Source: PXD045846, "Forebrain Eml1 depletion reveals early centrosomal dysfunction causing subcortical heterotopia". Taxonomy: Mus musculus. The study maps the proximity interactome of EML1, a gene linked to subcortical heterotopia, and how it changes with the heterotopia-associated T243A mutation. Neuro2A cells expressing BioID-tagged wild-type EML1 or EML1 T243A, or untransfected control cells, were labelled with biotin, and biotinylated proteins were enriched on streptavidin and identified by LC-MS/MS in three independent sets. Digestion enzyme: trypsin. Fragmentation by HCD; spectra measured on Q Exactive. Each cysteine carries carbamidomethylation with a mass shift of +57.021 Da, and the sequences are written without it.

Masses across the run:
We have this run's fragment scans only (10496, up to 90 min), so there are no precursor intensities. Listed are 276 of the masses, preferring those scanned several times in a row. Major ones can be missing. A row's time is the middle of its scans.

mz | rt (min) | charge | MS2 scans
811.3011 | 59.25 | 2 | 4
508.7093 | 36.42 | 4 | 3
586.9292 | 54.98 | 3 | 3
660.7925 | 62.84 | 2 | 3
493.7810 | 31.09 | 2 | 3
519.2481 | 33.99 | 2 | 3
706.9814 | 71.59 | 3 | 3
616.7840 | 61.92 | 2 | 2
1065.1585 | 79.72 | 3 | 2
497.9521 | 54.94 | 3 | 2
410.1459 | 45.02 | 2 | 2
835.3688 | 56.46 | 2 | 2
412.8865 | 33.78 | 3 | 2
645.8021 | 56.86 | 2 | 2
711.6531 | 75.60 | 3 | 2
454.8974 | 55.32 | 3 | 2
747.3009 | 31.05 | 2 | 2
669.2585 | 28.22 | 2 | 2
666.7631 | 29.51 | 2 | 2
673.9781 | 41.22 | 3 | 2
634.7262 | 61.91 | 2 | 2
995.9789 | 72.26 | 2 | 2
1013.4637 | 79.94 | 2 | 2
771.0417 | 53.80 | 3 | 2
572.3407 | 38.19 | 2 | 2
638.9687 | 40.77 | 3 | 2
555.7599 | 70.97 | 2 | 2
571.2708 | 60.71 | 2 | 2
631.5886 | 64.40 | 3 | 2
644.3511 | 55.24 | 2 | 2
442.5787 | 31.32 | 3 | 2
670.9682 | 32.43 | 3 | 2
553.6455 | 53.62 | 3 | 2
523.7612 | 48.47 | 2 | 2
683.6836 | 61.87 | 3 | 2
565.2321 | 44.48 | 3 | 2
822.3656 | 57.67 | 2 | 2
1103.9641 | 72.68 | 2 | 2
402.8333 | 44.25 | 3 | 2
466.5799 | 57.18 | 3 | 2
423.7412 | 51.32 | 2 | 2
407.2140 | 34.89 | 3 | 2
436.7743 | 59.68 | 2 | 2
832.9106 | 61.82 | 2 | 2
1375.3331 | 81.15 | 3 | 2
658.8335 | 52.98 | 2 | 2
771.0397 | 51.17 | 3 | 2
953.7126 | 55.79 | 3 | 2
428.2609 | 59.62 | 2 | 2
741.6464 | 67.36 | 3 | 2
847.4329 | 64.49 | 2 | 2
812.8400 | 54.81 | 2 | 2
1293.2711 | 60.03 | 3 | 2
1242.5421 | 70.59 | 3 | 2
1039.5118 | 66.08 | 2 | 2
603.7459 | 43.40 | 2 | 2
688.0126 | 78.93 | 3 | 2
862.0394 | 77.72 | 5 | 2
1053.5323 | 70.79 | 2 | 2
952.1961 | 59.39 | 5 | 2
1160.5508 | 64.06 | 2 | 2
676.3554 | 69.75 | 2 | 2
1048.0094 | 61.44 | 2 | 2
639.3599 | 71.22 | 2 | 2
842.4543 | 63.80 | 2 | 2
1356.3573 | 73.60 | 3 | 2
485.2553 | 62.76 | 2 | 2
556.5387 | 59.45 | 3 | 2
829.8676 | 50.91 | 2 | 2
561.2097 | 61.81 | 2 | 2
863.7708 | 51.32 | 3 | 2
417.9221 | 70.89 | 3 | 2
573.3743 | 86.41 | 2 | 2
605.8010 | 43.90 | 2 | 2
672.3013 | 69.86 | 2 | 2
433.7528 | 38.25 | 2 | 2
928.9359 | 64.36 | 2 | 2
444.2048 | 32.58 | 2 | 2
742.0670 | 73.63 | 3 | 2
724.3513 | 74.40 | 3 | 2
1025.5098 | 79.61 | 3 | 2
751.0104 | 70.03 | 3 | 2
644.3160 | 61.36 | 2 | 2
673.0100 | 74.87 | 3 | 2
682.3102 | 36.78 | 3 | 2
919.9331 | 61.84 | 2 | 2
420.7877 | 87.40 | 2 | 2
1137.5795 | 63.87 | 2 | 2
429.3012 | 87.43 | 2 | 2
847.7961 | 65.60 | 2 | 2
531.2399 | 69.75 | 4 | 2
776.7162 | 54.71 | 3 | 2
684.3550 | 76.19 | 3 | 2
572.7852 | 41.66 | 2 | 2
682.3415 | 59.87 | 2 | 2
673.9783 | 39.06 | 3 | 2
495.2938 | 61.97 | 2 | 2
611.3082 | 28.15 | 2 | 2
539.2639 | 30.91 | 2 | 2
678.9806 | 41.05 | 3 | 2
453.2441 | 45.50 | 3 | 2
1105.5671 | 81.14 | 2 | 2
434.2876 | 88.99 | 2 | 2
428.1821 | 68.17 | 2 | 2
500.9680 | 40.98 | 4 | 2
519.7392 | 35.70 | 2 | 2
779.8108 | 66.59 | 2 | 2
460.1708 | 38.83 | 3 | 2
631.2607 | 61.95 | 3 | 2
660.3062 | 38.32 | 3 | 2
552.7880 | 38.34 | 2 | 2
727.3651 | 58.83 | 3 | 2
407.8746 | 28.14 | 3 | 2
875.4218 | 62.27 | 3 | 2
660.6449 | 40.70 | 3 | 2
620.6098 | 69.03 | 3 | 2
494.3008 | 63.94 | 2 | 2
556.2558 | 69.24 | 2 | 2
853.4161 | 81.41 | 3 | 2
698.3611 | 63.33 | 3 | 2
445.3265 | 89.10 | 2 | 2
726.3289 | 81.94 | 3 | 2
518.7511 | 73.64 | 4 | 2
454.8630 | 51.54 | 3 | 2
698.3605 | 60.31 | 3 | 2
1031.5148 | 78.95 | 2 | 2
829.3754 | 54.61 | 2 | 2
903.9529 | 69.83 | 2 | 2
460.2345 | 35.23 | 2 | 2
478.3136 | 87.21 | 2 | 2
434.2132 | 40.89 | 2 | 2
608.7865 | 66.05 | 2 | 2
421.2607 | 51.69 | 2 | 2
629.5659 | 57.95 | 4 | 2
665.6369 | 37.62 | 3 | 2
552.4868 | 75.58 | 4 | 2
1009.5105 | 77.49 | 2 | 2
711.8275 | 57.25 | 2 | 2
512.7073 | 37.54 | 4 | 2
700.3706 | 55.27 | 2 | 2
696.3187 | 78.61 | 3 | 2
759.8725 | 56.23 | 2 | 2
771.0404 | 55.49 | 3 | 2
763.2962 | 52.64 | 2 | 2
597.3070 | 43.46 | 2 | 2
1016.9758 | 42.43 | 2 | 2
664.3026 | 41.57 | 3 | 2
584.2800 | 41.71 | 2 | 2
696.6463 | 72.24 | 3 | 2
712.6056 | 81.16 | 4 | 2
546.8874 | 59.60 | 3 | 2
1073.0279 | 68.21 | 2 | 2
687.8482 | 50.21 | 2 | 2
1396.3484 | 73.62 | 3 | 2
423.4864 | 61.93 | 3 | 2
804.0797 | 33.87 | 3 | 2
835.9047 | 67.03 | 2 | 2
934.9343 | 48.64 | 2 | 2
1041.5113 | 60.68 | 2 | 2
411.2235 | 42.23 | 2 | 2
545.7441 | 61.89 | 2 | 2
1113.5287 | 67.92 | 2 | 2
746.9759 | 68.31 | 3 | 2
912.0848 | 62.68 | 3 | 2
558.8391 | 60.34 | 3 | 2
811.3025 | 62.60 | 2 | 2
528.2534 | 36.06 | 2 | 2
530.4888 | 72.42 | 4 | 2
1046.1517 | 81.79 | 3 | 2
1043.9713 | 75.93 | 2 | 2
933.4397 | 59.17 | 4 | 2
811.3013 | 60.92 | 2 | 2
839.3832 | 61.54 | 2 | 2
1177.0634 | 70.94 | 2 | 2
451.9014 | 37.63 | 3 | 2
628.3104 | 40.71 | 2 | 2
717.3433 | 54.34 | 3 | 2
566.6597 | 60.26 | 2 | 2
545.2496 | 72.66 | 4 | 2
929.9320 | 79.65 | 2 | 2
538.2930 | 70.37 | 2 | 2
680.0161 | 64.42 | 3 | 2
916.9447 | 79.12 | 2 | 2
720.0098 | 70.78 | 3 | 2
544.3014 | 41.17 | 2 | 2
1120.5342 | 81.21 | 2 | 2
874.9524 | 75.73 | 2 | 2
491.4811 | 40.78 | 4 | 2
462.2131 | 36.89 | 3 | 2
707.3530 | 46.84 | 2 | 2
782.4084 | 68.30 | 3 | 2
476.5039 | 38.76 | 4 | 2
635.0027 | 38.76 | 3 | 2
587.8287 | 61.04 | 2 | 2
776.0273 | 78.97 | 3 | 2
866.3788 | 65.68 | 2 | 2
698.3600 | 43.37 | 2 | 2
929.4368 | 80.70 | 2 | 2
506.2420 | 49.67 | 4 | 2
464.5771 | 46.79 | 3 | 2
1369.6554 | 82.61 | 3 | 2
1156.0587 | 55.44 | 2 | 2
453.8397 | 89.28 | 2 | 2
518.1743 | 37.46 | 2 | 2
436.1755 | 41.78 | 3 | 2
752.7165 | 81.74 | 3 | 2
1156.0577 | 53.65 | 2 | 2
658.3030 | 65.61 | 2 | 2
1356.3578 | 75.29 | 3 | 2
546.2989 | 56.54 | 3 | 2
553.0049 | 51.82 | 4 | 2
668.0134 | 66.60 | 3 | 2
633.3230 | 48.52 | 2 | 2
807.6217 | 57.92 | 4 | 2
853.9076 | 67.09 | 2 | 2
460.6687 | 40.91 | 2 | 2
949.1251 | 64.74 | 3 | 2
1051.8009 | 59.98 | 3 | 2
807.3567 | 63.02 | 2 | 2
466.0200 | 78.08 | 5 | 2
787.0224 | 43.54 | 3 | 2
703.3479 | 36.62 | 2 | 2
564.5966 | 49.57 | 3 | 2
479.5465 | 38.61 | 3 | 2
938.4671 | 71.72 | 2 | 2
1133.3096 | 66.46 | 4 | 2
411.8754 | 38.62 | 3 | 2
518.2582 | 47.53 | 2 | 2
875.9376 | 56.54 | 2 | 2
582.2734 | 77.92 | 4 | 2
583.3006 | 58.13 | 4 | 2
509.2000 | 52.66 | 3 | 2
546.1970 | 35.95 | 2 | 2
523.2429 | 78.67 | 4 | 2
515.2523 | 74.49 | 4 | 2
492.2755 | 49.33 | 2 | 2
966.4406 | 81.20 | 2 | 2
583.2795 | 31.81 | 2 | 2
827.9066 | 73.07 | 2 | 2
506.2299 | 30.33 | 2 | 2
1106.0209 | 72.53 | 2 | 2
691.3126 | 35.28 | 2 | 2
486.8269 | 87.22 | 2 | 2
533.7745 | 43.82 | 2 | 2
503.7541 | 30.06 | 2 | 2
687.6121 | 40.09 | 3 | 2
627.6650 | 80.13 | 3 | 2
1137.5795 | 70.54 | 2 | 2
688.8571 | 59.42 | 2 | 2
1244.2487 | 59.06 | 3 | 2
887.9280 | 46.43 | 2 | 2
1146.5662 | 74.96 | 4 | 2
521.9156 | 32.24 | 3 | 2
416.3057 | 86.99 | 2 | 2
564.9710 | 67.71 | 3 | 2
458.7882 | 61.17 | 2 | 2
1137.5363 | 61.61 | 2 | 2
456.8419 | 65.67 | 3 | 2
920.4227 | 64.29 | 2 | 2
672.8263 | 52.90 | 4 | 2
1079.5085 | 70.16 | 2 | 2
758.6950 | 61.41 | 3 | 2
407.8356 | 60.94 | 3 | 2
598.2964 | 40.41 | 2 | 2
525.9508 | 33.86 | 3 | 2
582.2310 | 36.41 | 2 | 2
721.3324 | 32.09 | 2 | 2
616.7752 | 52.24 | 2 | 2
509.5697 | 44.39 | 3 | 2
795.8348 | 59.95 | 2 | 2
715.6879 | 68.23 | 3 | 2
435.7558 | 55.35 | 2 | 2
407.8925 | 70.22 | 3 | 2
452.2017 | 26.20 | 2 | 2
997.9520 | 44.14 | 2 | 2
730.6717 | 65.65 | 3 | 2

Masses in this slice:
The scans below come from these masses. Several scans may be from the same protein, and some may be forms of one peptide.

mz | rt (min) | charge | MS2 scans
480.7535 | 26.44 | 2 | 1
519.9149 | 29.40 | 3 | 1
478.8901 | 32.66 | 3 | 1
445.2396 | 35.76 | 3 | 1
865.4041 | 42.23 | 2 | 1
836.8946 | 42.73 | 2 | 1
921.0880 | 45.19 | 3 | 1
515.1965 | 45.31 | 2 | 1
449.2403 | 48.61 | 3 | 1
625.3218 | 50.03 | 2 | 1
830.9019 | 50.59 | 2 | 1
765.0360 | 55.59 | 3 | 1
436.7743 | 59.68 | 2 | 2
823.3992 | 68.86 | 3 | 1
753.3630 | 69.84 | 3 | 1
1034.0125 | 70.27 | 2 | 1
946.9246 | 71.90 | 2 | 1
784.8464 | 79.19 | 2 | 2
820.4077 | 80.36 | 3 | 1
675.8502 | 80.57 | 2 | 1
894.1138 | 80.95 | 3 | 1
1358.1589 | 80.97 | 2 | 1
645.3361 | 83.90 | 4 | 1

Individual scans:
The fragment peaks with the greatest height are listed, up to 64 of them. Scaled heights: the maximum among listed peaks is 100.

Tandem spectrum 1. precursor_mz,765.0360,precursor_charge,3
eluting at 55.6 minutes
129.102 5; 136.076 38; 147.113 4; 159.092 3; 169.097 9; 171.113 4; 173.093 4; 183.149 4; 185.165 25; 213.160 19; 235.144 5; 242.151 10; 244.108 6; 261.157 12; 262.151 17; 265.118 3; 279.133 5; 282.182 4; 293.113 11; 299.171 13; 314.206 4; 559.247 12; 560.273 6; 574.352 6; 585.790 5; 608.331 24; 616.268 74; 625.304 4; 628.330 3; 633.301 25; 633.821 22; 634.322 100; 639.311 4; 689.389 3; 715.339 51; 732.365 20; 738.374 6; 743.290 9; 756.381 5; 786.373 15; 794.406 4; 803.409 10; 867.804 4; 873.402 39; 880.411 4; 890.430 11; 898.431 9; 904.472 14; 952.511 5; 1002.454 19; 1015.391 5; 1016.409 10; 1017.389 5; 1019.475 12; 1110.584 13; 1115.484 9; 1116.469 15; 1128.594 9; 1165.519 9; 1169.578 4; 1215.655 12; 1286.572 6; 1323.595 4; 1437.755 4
Candidate peptides: no peptide assigned

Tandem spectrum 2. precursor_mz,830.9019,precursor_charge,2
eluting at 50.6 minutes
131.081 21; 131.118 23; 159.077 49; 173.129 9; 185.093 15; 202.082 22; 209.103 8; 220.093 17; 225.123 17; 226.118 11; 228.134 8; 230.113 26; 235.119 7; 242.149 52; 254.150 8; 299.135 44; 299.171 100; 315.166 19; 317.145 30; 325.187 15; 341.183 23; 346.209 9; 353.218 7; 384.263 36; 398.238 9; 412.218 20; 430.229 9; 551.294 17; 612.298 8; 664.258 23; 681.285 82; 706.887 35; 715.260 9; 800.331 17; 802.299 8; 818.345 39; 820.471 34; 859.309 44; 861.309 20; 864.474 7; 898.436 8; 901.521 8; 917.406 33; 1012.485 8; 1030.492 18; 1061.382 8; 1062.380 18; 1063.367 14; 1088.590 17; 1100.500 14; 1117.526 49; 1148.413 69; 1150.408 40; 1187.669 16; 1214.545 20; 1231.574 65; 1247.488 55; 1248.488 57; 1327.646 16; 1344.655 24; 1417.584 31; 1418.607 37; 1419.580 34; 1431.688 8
Candidate peptides: unknown

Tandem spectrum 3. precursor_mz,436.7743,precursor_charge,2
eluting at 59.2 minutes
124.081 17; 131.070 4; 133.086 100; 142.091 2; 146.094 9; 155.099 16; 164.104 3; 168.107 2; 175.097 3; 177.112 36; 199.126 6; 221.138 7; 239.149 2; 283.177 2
Candidate peptides: none found

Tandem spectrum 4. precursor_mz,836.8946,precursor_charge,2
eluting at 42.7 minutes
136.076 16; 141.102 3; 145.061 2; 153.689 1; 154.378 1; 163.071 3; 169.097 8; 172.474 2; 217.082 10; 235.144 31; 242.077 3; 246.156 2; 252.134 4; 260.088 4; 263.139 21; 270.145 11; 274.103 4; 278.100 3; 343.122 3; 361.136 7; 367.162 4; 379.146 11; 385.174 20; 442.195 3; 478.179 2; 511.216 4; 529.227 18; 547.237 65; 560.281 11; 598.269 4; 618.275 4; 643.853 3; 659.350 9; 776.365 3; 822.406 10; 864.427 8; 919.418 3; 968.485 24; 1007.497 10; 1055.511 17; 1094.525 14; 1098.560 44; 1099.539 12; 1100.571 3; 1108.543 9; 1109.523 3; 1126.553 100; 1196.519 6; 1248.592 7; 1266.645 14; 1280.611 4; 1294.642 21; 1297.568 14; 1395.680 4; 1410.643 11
Candidate peptides:
1. YVLTGRYDSAPATDGS (confident)
Ions assigned: y2 +GS 163.071; y3 +D 278.100; y4 +T 379.146; y6 +PA 547.237; y7 +A 618.275; y12 1196.519; y13 +T 1297.568; y14 +L 1410.643; b2 +YV 263.139; b8 968.485; b9 +S 1055.511; b10 +A 1126.553; b12 +PA 1294.642; b13 +T 1395.680; y2-18 145.061; y3-18 260.088; y4-18 361.136; y6-18 529.227; b10-18 1108.543; b10-17 1109.523; a2 235.144; a10 1098.560; a12 1266.645; int. AP-28 141.102; int. AP 169.097; int. TD 217.082; int. PAT-18 252.134; int. PAT 270.145; int. DSA 274.103; int. PATD 385.174; int. PATDG 442.195; imm Y 136.076

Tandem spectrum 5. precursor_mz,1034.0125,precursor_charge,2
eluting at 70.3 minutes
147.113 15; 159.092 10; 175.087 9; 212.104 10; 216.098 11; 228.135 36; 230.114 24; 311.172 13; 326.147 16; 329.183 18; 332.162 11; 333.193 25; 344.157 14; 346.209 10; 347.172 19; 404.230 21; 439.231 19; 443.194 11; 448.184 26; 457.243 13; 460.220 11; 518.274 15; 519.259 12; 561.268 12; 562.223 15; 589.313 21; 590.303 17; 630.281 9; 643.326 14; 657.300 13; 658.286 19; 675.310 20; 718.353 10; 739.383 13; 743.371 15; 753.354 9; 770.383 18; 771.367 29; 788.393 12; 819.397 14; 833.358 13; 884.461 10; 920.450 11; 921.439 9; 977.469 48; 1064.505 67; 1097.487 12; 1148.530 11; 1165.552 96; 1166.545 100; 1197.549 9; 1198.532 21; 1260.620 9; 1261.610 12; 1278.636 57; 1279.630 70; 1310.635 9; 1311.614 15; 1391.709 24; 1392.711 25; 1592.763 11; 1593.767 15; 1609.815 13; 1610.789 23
Candidate peptides: unidentified

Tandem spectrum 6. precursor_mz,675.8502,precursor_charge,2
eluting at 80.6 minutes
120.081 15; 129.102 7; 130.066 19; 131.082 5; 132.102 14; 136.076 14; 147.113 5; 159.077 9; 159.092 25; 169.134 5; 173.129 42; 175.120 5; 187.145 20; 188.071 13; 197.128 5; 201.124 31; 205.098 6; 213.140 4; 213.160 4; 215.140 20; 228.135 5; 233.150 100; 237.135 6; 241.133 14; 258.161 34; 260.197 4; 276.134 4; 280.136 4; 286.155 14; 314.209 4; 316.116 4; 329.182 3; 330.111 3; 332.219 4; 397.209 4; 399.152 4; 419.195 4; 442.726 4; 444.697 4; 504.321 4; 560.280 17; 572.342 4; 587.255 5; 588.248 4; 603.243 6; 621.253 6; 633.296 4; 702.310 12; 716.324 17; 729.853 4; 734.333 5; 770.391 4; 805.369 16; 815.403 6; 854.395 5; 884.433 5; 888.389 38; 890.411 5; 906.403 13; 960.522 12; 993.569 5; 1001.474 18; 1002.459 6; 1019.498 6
Candidate peptides: none found

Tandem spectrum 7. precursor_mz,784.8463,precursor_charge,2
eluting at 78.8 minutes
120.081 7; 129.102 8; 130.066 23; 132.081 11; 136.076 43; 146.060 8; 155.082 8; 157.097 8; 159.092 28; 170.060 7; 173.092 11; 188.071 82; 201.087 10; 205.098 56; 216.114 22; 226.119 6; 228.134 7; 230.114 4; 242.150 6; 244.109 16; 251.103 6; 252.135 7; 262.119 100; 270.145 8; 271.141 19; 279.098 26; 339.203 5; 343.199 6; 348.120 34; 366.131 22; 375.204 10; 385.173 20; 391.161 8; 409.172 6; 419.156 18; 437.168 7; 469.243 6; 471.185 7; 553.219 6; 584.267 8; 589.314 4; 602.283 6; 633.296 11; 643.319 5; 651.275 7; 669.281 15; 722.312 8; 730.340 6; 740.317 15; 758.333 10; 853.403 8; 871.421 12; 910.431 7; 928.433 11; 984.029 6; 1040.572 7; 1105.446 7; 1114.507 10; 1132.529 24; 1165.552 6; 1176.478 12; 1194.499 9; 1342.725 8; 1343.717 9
Candidate peptides:
1. YDSAPATDGSGTALGW (fairly confident)
Ions assigned: y1 +W 205.098; y2 +G 262.119; y3 +L 375.204; y12 1132.529; b2 +YD 279.098; b3 +S 366.131; b4 +A 437.168; b13 1194.499; y2-18 244.109; b3-18 348.120; b4-18 419.156; b12-18 1105.446; b13-18 1176.478; a2 251.103; a4 409.172; int. AT-18 155.082; int. AT 173.092; int. GTA 230.114; int. ALG 242.150; int. PAT-18 252.135; int. PAT 270.145; int. GTAL 343.199; int. PATD 385.173; imm Y 136.076; imm W 159.092

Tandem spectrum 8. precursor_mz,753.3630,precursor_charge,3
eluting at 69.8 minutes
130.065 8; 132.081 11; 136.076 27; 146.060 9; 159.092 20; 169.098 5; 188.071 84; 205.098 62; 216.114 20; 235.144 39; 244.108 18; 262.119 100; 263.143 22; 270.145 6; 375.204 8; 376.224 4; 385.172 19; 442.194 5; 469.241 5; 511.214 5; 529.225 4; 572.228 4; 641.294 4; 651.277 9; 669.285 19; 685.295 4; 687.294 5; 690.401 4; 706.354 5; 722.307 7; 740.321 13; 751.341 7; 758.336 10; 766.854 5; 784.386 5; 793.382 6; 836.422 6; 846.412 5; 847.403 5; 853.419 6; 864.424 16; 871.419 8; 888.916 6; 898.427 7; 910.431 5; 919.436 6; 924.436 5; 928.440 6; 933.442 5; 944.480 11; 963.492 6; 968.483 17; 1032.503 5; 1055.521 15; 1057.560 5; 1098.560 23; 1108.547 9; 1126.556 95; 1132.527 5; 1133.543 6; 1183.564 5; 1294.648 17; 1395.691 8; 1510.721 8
Compared with scan 4, the neutral mass is about 585.29 Da heavier. The peaks in common include scan 4's b2, b8, b9, b10, b12 and b13. Moved by the same mass: that scan's y6 to 1132.527 (y12 here).
Candidate peptides:
1. YVLTGRYDSAPATDGSGTALGW (confident)
Ions assigned: y1 +W 205.098; y2 +G 262.119; y3 +L 375.204; y12 1132.527; b2 +YV 263.143; b3 +L 376.224; b6 +TGR 690.401; b8 +YD 968.483; b9 +S 1055.521; b10 +A 1126.556; b12 +PA 1294.648; b13 +T 1395.691; b14 +D 1510.721; y2-18 244.108; b7-17 836.422; b10-18 1108.547; b17-18^2 847.403; b19-18^2 933.442; a2 235.144; a10 1098.560; int. AP 169.098; int. PAT 270.145; int. PATD 385.172; int. PATDG 442.194; int. PATDGS 529.225; imm Y 136.076; imm W 159.092

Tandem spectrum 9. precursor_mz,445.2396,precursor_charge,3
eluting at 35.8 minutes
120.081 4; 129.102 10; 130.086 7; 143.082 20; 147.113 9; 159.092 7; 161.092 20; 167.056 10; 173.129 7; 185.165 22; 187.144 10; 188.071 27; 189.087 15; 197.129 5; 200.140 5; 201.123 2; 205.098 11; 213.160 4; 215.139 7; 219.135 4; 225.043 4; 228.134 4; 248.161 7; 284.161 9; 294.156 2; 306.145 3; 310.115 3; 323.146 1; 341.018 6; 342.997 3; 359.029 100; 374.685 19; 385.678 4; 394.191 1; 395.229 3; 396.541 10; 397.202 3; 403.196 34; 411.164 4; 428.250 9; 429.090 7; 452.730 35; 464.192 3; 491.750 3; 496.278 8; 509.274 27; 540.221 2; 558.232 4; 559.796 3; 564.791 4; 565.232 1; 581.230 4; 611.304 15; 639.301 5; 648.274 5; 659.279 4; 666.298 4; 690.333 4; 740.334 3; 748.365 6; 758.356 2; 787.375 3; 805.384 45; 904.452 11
Candidate peptides:
1. KSTLVGHDTFTK (fairly confident)
Ions assigned: y1 +K 147.113; y2 +T 248.161; y3 +F 395.229; y4 +T 496.278; y5 +D 611.304; y6 +H 748.365; y6^2 374.685; y7 +G 805.384; y7^2 403.196; y8 +V 904.452; y8^2 452.730; y9^2 +L 509.274; y10^2 +T 559.796; b3^2 +KST 159.092; y1-18 129.102; y1-17 130.086; y7-18 787.375; y7-18^2 394.191; int. VGH 294.156; int. GHD 310.115; int. GHDT 411.164; imm F 120.081

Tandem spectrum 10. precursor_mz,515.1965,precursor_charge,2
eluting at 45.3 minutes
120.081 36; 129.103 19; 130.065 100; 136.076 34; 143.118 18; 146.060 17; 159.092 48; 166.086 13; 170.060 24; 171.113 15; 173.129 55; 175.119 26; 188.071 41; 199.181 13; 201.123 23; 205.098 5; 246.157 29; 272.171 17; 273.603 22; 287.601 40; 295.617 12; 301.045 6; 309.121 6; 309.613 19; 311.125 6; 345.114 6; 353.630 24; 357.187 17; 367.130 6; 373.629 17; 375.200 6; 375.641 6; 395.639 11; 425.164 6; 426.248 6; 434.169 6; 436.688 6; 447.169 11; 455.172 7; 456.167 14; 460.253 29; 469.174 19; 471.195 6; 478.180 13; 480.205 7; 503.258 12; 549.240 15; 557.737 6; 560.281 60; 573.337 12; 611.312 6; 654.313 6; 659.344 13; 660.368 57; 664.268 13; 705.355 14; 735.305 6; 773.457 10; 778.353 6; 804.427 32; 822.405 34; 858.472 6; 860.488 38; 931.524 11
Candidate peptides: unassigned

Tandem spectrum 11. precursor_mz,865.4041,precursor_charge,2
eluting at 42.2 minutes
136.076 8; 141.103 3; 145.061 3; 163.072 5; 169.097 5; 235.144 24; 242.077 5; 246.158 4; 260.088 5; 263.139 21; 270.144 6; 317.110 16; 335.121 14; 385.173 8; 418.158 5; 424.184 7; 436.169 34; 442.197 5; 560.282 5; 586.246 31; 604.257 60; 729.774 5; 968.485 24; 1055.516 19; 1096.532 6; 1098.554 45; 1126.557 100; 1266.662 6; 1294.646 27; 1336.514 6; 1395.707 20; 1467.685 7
Compared with scan 4, the neutral mass is about 57.02 Da heavier. Recurring here: that scan's b2, b8, b9, b10, b12 and b13. Moved by the same mass: that scan's y3 to 335.121 (y4 here), y4 to 436.169 (y5 here), y6 to 604.257 (y7 here), y14 to 1467.685 (y15 here).
Candidate peptides:
1. YVLTGRYDSAPATDGSG (fairly confident)
Ions assigned: y2 +SG 163.072; y4 +DG 335.121; y5 +T 436.169; y7 +PA 604.257; y15 1467.685; b2 +YV 263.139; b8 968.485; b9 +S 1055.516; b10 +A 1126.557; b12 +PA 1294.646; b13 +T 1395.707; y2-18 145.061; y4-18 317.110; y5-18 418.158; y7-18 586.246; a2 235.144; a10 1098.554; int. AP-28 141.103; int. AP 169.097; int. DGS-18 242.077; int. DGS 260.088; int. PAT 270.144; int. PATD 385.173; int. PATDG 442.197; imm Y 136.076

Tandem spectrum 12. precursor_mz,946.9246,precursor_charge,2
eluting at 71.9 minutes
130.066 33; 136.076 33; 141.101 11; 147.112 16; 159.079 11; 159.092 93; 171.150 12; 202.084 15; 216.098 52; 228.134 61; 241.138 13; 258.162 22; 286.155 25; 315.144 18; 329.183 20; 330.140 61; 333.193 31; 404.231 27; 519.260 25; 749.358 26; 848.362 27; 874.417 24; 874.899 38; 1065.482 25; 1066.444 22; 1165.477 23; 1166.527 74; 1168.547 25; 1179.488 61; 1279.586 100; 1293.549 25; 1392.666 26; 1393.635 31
Candidate peptides: no peptide assigned

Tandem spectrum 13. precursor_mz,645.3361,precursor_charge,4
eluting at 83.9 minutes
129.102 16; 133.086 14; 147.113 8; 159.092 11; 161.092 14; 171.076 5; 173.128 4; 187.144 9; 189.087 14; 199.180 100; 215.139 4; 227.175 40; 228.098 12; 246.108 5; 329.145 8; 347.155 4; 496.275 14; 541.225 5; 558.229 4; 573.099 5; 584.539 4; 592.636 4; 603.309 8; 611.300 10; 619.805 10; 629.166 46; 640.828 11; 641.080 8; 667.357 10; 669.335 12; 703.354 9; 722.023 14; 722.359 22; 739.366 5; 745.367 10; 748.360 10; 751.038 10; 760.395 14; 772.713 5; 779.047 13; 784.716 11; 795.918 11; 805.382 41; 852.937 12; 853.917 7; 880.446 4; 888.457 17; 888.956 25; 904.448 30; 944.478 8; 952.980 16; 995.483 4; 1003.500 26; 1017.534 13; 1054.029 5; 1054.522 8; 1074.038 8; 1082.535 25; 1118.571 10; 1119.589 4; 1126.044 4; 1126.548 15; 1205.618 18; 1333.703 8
Relative to scan 9, the neutral mass is about 1244.62 Da heavier. Shared peaks include that scan's y1, y4, y5, y6, y7 and y8.
Candidate peptides:
1. LLTSGTTEANAWKSTLVGHDTFTK (confident)
Ions assigned: y1 +K 147.113; y4 +TFT 496.275; y5 +D 611.300; y6 +H 748.360; y7 +G 805.382; y8 +V 904.448; y9 +L 1017.534; y10 +T 1118.571; y11 +S 1205.618; y11^2 603.309; y12 +K 1333.703; y12^2 667.357; y13^2 +W 760.395; y14^2 +A 795.918; y15^2 +N 852.937; y16^2 +A 888.457; y16^3 592.636; y17^2 +E 952.980; y18^2 +T 1003.500; y18^3 669.335; y19^2 +T 1054.029; y20^2 +G 1082.535; y20^3 722.023; y21^2 +S 1126.044; y21^3 751.038; y22^3 +T 784.716; b2 +LL 227.175; y1-18 129.102; y17-17^2 944.478; b14-17^2 722.359; a2 199.180; precursor-18^4 640.828; precursor-17^4 641.080; int. TS-28 161.092; int. TS-18 171.076; int. LT-28 187.144; int. TS 189.087; int. LT 215.139; int. TSG-18 228.098; int. TSG 246.108; int. TSGT 347.155; imm W 159.092; y16^2 isotope 888.956; y19^2 isotope 1054.522

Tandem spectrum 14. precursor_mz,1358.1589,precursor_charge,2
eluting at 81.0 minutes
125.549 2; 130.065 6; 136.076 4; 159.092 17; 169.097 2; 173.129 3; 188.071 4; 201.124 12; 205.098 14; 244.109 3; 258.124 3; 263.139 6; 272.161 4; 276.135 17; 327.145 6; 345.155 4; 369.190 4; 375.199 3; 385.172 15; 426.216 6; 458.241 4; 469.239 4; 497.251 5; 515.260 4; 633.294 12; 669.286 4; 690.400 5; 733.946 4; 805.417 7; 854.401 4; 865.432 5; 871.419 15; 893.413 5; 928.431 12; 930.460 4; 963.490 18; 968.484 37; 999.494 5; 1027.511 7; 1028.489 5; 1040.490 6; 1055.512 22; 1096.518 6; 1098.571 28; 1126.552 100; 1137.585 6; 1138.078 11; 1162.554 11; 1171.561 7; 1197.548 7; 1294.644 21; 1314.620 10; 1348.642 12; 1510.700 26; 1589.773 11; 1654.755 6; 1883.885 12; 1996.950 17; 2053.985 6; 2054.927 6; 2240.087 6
Against scan 8, this peptide measures about 457.24 Da heavier. Recurring here: that scan's b2, b6, b8, b9, b10, b12, b14 and y1. Shifted by that mass: that scan's y12 to 1589.773 (y16 here).
Candidate peptides:
1. YVLTGRYDSAPATDGSGTALGWTVAW (confident)
Ions assigned: y1 +W 205.098; y2 +A 276.135; y3 +V 375.199; y16 1589.773; b2 +YV 263.139; b6 690.400; b8 +YD 968.484; b9 +S 1055.512; b10 +A 1126.552; b12 +PA 1294.644; b14 +TD 1510.700; b16 +GS 1654.755; b19 +GTA 1883.885; b20 +L 1996.950; b21 +G 2053.985; b21^2 1027.511; b22 +W 2240.087; y2-18 258.124; y4-18 458.241; b23-17^2 1162.554; int. AP 169.097; int. TV-28 173.129; int. TV 201.124; int. GW 244.109; int. LTG 272.161; int. GWT-18 327.145; int. GWT 345.155; int. PATD 385.172; imm Y 136.076; imm W 159.092

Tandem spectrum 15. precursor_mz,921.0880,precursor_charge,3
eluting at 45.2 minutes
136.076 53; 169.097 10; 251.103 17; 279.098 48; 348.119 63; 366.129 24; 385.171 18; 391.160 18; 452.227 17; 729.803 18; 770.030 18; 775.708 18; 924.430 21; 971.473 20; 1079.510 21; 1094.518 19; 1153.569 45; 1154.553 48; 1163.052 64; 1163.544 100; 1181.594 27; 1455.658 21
Candidate peptides: unknown

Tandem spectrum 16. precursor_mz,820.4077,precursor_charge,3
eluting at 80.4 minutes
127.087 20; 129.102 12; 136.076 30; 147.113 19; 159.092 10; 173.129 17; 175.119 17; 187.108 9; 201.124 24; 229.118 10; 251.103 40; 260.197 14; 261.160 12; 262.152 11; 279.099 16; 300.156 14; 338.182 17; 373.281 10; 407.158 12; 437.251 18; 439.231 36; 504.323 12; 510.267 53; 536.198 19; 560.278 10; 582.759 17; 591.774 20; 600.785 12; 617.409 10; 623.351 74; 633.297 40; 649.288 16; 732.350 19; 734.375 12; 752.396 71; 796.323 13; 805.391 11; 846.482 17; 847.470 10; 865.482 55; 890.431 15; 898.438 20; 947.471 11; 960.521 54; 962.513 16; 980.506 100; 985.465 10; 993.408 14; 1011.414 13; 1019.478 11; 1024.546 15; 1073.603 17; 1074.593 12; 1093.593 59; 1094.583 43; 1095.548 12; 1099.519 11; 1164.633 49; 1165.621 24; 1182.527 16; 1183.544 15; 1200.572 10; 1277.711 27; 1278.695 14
Candidate peptides:
1. DYQELM(+15.99)NTK(+43.01)LALDLEIATYR (fairly confident)
Ions assigned: y1 +R 175.119; y2 +Y 338.182; y3 +T 439.231; y4 +A 510.267; y5 +I 623.351; y6 +E 752.396; y7 +L 865.482; y8 +D 980.506; y9 +L 1093.593; y10 +A 1164.633; y11 +L 1277.711; y16^2 962.513; b2 +DY 279.099; b3 +Q 407.158; b4 +E 536.198; b5 +L 649.288; b6 +M(+15.99) 796.323; b8 +NT 1011.414; b9 +K(+43.01) 1182.527; y6-18 734.375; y7-18 847.470; b8-18 993.408; b9-18^2 582.759; a2 251.103; int. LD-28 201.124; int. LD 229.118; int. ALD 300.156; imm Y 136.076

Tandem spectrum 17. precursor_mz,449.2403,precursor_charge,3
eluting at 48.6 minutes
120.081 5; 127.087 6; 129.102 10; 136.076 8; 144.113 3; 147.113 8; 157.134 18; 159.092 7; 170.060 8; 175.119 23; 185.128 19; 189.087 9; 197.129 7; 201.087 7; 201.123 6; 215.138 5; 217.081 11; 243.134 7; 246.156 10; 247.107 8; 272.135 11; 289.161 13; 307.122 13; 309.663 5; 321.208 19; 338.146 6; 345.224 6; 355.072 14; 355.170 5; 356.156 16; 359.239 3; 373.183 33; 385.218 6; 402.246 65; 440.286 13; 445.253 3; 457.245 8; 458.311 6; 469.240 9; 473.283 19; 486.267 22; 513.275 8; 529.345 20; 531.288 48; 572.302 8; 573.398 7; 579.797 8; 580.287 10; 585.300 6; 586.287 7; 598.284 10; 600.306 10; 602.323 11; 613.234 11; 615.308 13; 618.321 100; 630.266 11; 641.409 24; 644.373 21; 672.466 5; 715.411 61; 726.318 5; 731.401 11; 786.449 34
Candidate peptides:
1. (+43.01)-NSKIEISELNR (tentative)
2. NSK(+43.01)IEISELNR (doubtful)
These differ only in where the modification sits.
Ions assigned, assuming the first: y1 +R 175.119; y2 +N 289.161; y3 +L 402.246; y4 +E 531.288; y5 +S 618.321; y5^2 309.663; y6 +I 731.401; b3 +(+43.01)-NSK 373.183; b4 +I 486.267; b5 +E 615.308; y2-17 272.135; y3-17 385.218; y4-18 513.275; y5-18 600.306; b3-18 355.170; b3-17 356.156; b4-17 469.240; b5-17 598.284; int. SE-28 189.087; int. IS 201.123; int. IE-28 215.138; int. SE 217.081; int. IE 243.134

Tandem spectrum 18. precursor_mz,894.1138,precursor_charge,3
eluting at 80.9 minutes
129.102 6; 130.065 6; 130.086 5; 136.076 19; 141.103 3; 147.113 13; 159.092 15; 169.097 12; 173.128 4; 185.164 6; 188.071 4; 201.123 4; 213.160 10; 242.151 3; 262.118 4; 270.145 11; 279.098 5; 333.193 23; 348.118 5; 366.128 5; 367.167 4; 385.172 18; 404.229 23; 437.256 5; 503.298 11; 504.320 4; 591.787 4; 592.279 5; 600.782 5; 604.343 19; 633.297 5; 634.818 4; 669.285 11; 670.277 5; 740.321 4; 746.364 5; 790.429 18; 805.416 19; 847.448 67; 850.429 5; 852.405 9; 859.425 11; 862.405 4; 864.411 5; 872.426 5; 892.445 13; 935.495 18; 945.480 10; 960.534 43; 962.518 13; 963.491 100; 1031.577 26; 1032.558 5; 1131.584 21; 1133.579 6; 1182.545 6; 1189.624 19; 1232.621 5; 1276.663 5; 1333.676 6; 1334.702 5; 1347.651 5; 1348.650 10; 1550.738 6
Candidate peptides:
1. VLTGRYDSAPATDGSGTALGWTVAWK (confident)
Ions assigned: y1 +K 147.113; y2 +W 333.193; y3 +A 404.229; y4 +V 503.298; y5 +T 604.343; y6 +W 790.429; y7 +G 847.448; y8 +L 960.534; y9 +A 1031.577; y11 +GT 1189.624; y12 +S 1276.663; y13 +G 1333.676; y17^2 859.425; b2 +VL 213.160; b7 805.416; b8 +S 892.445; b9 +A 963.491; b11 +PA 1131.584; b12 +T 1232.621; b13 +D 1347.651; b15^2 +GS 746.364; y1-18 129.102; y1-17 130.086; y17-18^2 850.429; b9-18 945.480; b18-17^2 852.405; a2 185.164; a9 935.495; int. AP-28 141.103; int. AP 169.097; int. TV-28 173.128; int. TV 201.123; int. ALG 242.151; int. PAT 270.145; int. YD 279.098; int. YDS-18 348.118; int. YDS 366.128; int. PATD 385.172; imm Y 136.076; imm W 159.092

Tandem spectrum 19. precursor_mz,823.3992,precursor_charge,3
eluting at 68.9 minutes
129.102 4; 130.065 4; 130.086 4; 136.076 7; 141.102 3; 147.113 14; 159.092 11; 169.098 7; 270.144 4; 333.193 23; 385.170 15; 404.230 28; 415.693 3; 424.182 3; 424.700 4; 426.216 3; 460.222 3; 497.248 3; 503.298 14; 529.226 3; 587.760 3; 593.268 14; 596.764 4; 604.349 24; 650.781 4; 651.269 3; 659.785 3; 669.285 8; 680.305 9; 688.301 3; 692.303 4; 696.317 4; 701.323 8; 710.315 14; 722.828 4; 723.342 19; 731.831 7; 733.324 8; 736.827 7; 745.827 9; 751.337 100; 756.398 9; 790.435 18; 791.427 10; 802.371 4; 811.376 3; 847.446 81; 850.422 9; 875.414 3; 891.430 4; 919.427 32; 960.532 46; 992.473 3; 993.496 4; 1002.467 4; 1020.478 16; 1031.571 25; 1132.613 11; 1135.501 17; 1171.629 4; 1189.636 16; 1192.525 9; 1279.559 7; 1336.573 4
Compared with scan 18, the neutral mass is about 212.14 Da lighter. Shared peaks include scan 18's y2, y3, y4, y5, y7, y8, y9 and y11. Shifted by that mass: scan 18's b7 to 593.268 (b5 here), b8 to 680.305 (b6 here), b9 to 751.337 (b7 here), b11 to 919.427 (b9 here), b12 to 1020.478 (b10 here).
Candidate peptides:
1. TGRYDSAPATDGSGTALGWTVAWK (confident)
Ions assigned: y1 +K 147.113; y2 +W 333.193; y3 +A 404.230; y4 +V 503.298; y5 +T 604.349; y7 +GW 847.446; y8 +L 960.532; y9 +A 1031.571; y10 +T 1132.613; y11 +G 1189.636; b5 593.268; b6 +S 680.305; b7 +A 751.337; b8^2 +P 424.700; b9 +A 919.427; b9^2 460.222; b10 +T 1020.478; b11 +D 1135.501; b12 +G 1192.525; b12^2 596.764; b13 +S 1279.559; b14 +G 1336.573; b17^2 +TAL 811.376; y1-18 129.102; y1-17 130.086; y11-18 1171.629; y17-18^2 850.422; b7-18 733.324; b8-18^2 415.693; b10-18 1002.467; b12-18^2 587.760; b14-18^2 659.785; b15-18^2 710.315; b16-18^2 745.827; b17-18^2 802.371; a7 723.342; a9 891.430; int. AP-28 141.102; int. AP 169.098; int. PAT 270.144; int. PATD 385.170; int. PATDGS 529.226; imm Y 136.076; imm W 159.092

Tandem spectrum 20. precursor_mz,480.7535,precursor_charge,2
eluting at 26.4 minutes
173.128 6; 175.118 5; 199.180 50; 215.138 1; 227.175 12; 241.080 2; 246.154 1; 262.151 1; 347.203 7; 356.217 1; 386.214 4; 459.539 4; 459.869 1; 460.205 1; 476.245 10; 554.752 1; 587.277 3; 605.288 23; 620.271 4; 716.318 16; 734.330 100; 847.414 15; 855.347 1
Candidate peptides:
1. LIEEETAR (confident)
Ions assigned: y1 +R 175.118; y2 +A 246.154; y3 +T 347.203; y4 +E 476.245; y5 +E 605.288; y6 +E 734.330; y7 +I 847.414; b2 +LI 227.175; b3 +E 356.217; y5-18 587.277; y6-18 716.318; a2 199.180

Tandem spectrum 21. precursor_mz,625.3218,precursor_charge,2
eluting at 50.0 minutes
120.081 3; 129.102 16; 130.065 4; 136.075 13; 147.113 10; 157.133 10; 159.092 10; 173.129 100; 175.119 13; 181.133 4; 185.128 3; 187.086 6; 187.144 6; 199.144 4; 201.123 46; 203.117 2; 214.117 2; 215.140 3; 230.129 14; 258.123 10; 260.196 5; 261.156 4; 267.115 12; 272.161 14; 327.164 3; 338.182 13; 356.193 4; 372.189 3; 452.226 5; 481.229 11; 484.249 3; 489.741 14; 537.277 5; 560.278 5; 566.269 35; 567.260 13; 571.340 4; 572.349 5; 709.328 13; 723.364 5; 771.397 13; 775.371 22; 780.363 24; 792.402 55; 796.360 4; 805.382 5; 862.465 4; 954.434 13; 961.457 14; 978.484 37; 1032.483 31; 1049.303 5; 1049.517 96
Candidate peptides: no peptide assigned

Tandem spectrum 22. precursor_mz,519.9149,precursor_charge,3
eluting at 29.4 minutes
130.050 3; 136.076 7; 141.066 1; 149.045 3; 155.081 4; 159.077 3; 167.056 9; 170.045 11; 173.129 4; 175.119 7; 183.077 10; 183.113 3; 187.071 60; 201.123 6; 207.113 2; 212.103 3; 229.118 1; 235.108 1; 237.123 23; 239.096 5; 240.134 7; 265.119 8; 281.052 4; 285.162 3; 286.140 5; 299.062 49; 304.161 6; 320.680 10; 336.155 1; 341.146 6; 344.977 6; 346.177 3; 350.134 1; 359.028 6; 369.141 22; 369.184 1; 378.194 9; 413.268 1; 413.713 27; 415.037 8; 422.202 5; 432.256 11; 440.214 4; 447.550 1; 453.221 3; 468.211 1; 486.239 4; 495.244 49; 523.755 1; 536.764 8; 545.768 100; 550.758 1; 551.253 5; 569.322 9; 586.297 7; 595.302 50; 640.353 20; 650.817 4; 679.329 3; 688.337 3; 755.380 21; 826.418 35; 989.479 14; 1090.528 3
Candidate peptides:
1. (-17.03)-QAGEVTYADAHKER (confident)
Ions assigned: y1 +R 175.119; y2 +E 304.161; y3 +K 432.256; y4^2 +H 285.162; y5 +A 640.353; y5^2 320.680; y6 +D 755.380; y6^2 378.194; y7 +A 826.418; y7^2 413.713; y8 +Y 989.479; y8^2 495.244; y9 +T 1090.528; y9^2 545.768; y10^2 +V 595.302; y12^2 +GE 688.337; b2 +(-17.03)-QA 183.077; b4 +GE 369.141; b5 +V 468.211; y6-18^2 369.184; y8-18^2 486.239; y9-18^2 536.764; y10-18^2 586.297; y11-18^2 650.817; y12-18^2 679.329; a2 155.081; a3 212.103; a4 341.146; a5 440.214; int. GE-28 159.077; int. VT-28 173.129; int. VT-18 183.113; int. GE 187.071; int. VT 201.123; int. YA-28 207.113; int. EV 229.118; int. YA 235.108; int. TY-28 237.123; int. TY 265.119; int. GEV 286.140; int. TYA 336.155; int. YAD 350.134; imm Y 136.076

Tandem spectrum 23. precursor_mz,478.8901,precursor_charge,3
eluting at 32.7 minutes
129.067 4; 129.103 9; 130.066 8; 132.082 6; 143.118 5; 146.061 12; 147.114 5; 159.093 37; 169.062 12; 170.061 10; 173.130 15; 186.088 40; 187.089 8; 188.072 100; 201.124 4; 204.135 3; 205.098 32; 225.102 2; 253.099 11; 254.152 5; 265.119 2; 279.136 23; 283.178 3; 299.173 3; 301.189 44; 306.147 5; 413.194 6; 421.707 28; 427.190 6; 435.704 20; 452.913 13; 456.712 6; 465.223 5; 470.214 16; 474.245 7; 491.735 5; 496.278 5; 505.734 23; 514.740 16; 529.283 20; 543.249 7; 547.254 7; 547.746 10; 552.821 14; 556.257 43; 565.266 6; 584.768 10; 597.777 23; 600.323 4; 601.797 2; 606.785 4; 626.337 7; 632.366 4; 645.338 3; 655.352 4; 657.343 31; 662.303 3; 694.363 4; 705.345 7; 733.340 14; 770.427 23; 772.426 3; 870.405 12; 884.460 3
Candidate peptides:
1. NNYRNAHSATTW (confident)
Ions assigned: y1 +W 205.098; y2 +T 306.147; y5 +SAT 565.266; b5 662.303; b6 +A 733.340; b7 +H 870.405; b7^2 435.704; b9^2 +SA 514.740; y1-18 187.089; y5-18 547.254; b7-17^2 427.190; b8-18^2 470.214; b9-18^2 505.734; b10-18^2 556.257; b11-18^2 606.785; a6 705.345; imm W 159.093

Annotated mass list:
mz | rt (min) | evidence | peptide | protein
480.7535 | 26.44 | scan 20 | LIEEETAR | Arglu1
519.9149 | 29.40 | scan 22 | (-17.03)-QAGEVTYADAHKER | Srsf6
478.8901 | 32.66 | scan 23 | NNYRNAHSATTW | Streptavidin (P22629) of Streptomyces avidinii, a contaminant
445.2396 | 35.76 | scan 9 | KSTLVGHDTFTK | Streptavidin (P22629) of Streptomyces avidinii, a contaminant
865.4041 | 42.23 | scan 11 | YVLTGRYDSAPATDGSG | Streptavidin (P22629) of Streptomyces avidinii, a contaminant
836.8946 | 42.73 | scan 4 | YVLTGRYDSAPATDGS | Streptavidin (P22629) of Streptomyces avidinii, a contaminant
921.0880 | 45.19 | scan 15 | no label | -
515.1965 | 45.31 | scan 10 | no label | -
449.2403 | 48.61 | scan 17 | (+43.01)-NSKIEISELNR (site uncertain) | KRT1 of Homo sapiens (or a close relative), a contaminant
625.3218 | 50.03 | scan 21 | no label | -
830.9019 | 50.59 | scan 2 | no label | -
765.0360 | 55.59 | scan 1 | no label | -
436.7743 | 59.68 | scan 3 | no label | -
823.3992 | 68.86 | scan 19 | TGRYDSAPATDGSGTALGWTVAWK | Streptavidin (P22629) of Streptomyces avidinii, a contaminant
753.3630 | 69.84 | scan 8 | YVLTGRYDSAPATDGSGTALGW | Streptavidin (P22629) of Streptomyces avidinii, a contaminant
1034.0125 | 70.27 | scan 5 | no label | -
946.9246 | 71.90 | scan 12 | no label | -
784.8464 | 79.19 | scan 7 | YDSAPATDGSGTALGW | Streptavidin (P22629) of Streptomyces avidinii, a contaminant
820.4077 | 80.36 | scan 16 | DYQELM(+15.99)NTK(+43.01)LALDLEIATYR | KRT1 of Homo sapiens (or a close relative), a contaminant
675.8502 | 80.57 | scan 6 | no label | -
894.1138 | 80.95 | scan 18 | VLTGRYDSAPATDGSGTALGWTVAWK | Streptavidin (P22629) of Streptomyces avidinii, a contaminant
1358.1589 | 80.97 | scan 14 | YVLTGRYDSAPATDGSGTALGWTVAW | Streptavidin (P22629) of Streptomyces avidinii, a contaminant
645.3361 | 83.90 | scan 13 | LLTSGTTEANAWKSTLVGHDTFTK | Streptavidin (P22629) of Streptomyces avidinii, a contaminant

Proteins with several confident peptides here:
- Scans 4, 7, 8, 9, 11, 13, 14, 18, 19 and 23: 10 peptides of Streptavidin (P22629, Streptomyces avidinii), a common contaminant. These scans cover residues 78-116 and 133-156 of its 183 residues.
- Scans 16 and 17: 2 peptides of Keratin, type II cytoskeletal 1 (KRT1, P04264, Homo sapiens), a common contaminant. These scans cover residues 393-403 and 464-483 of its 644 residues.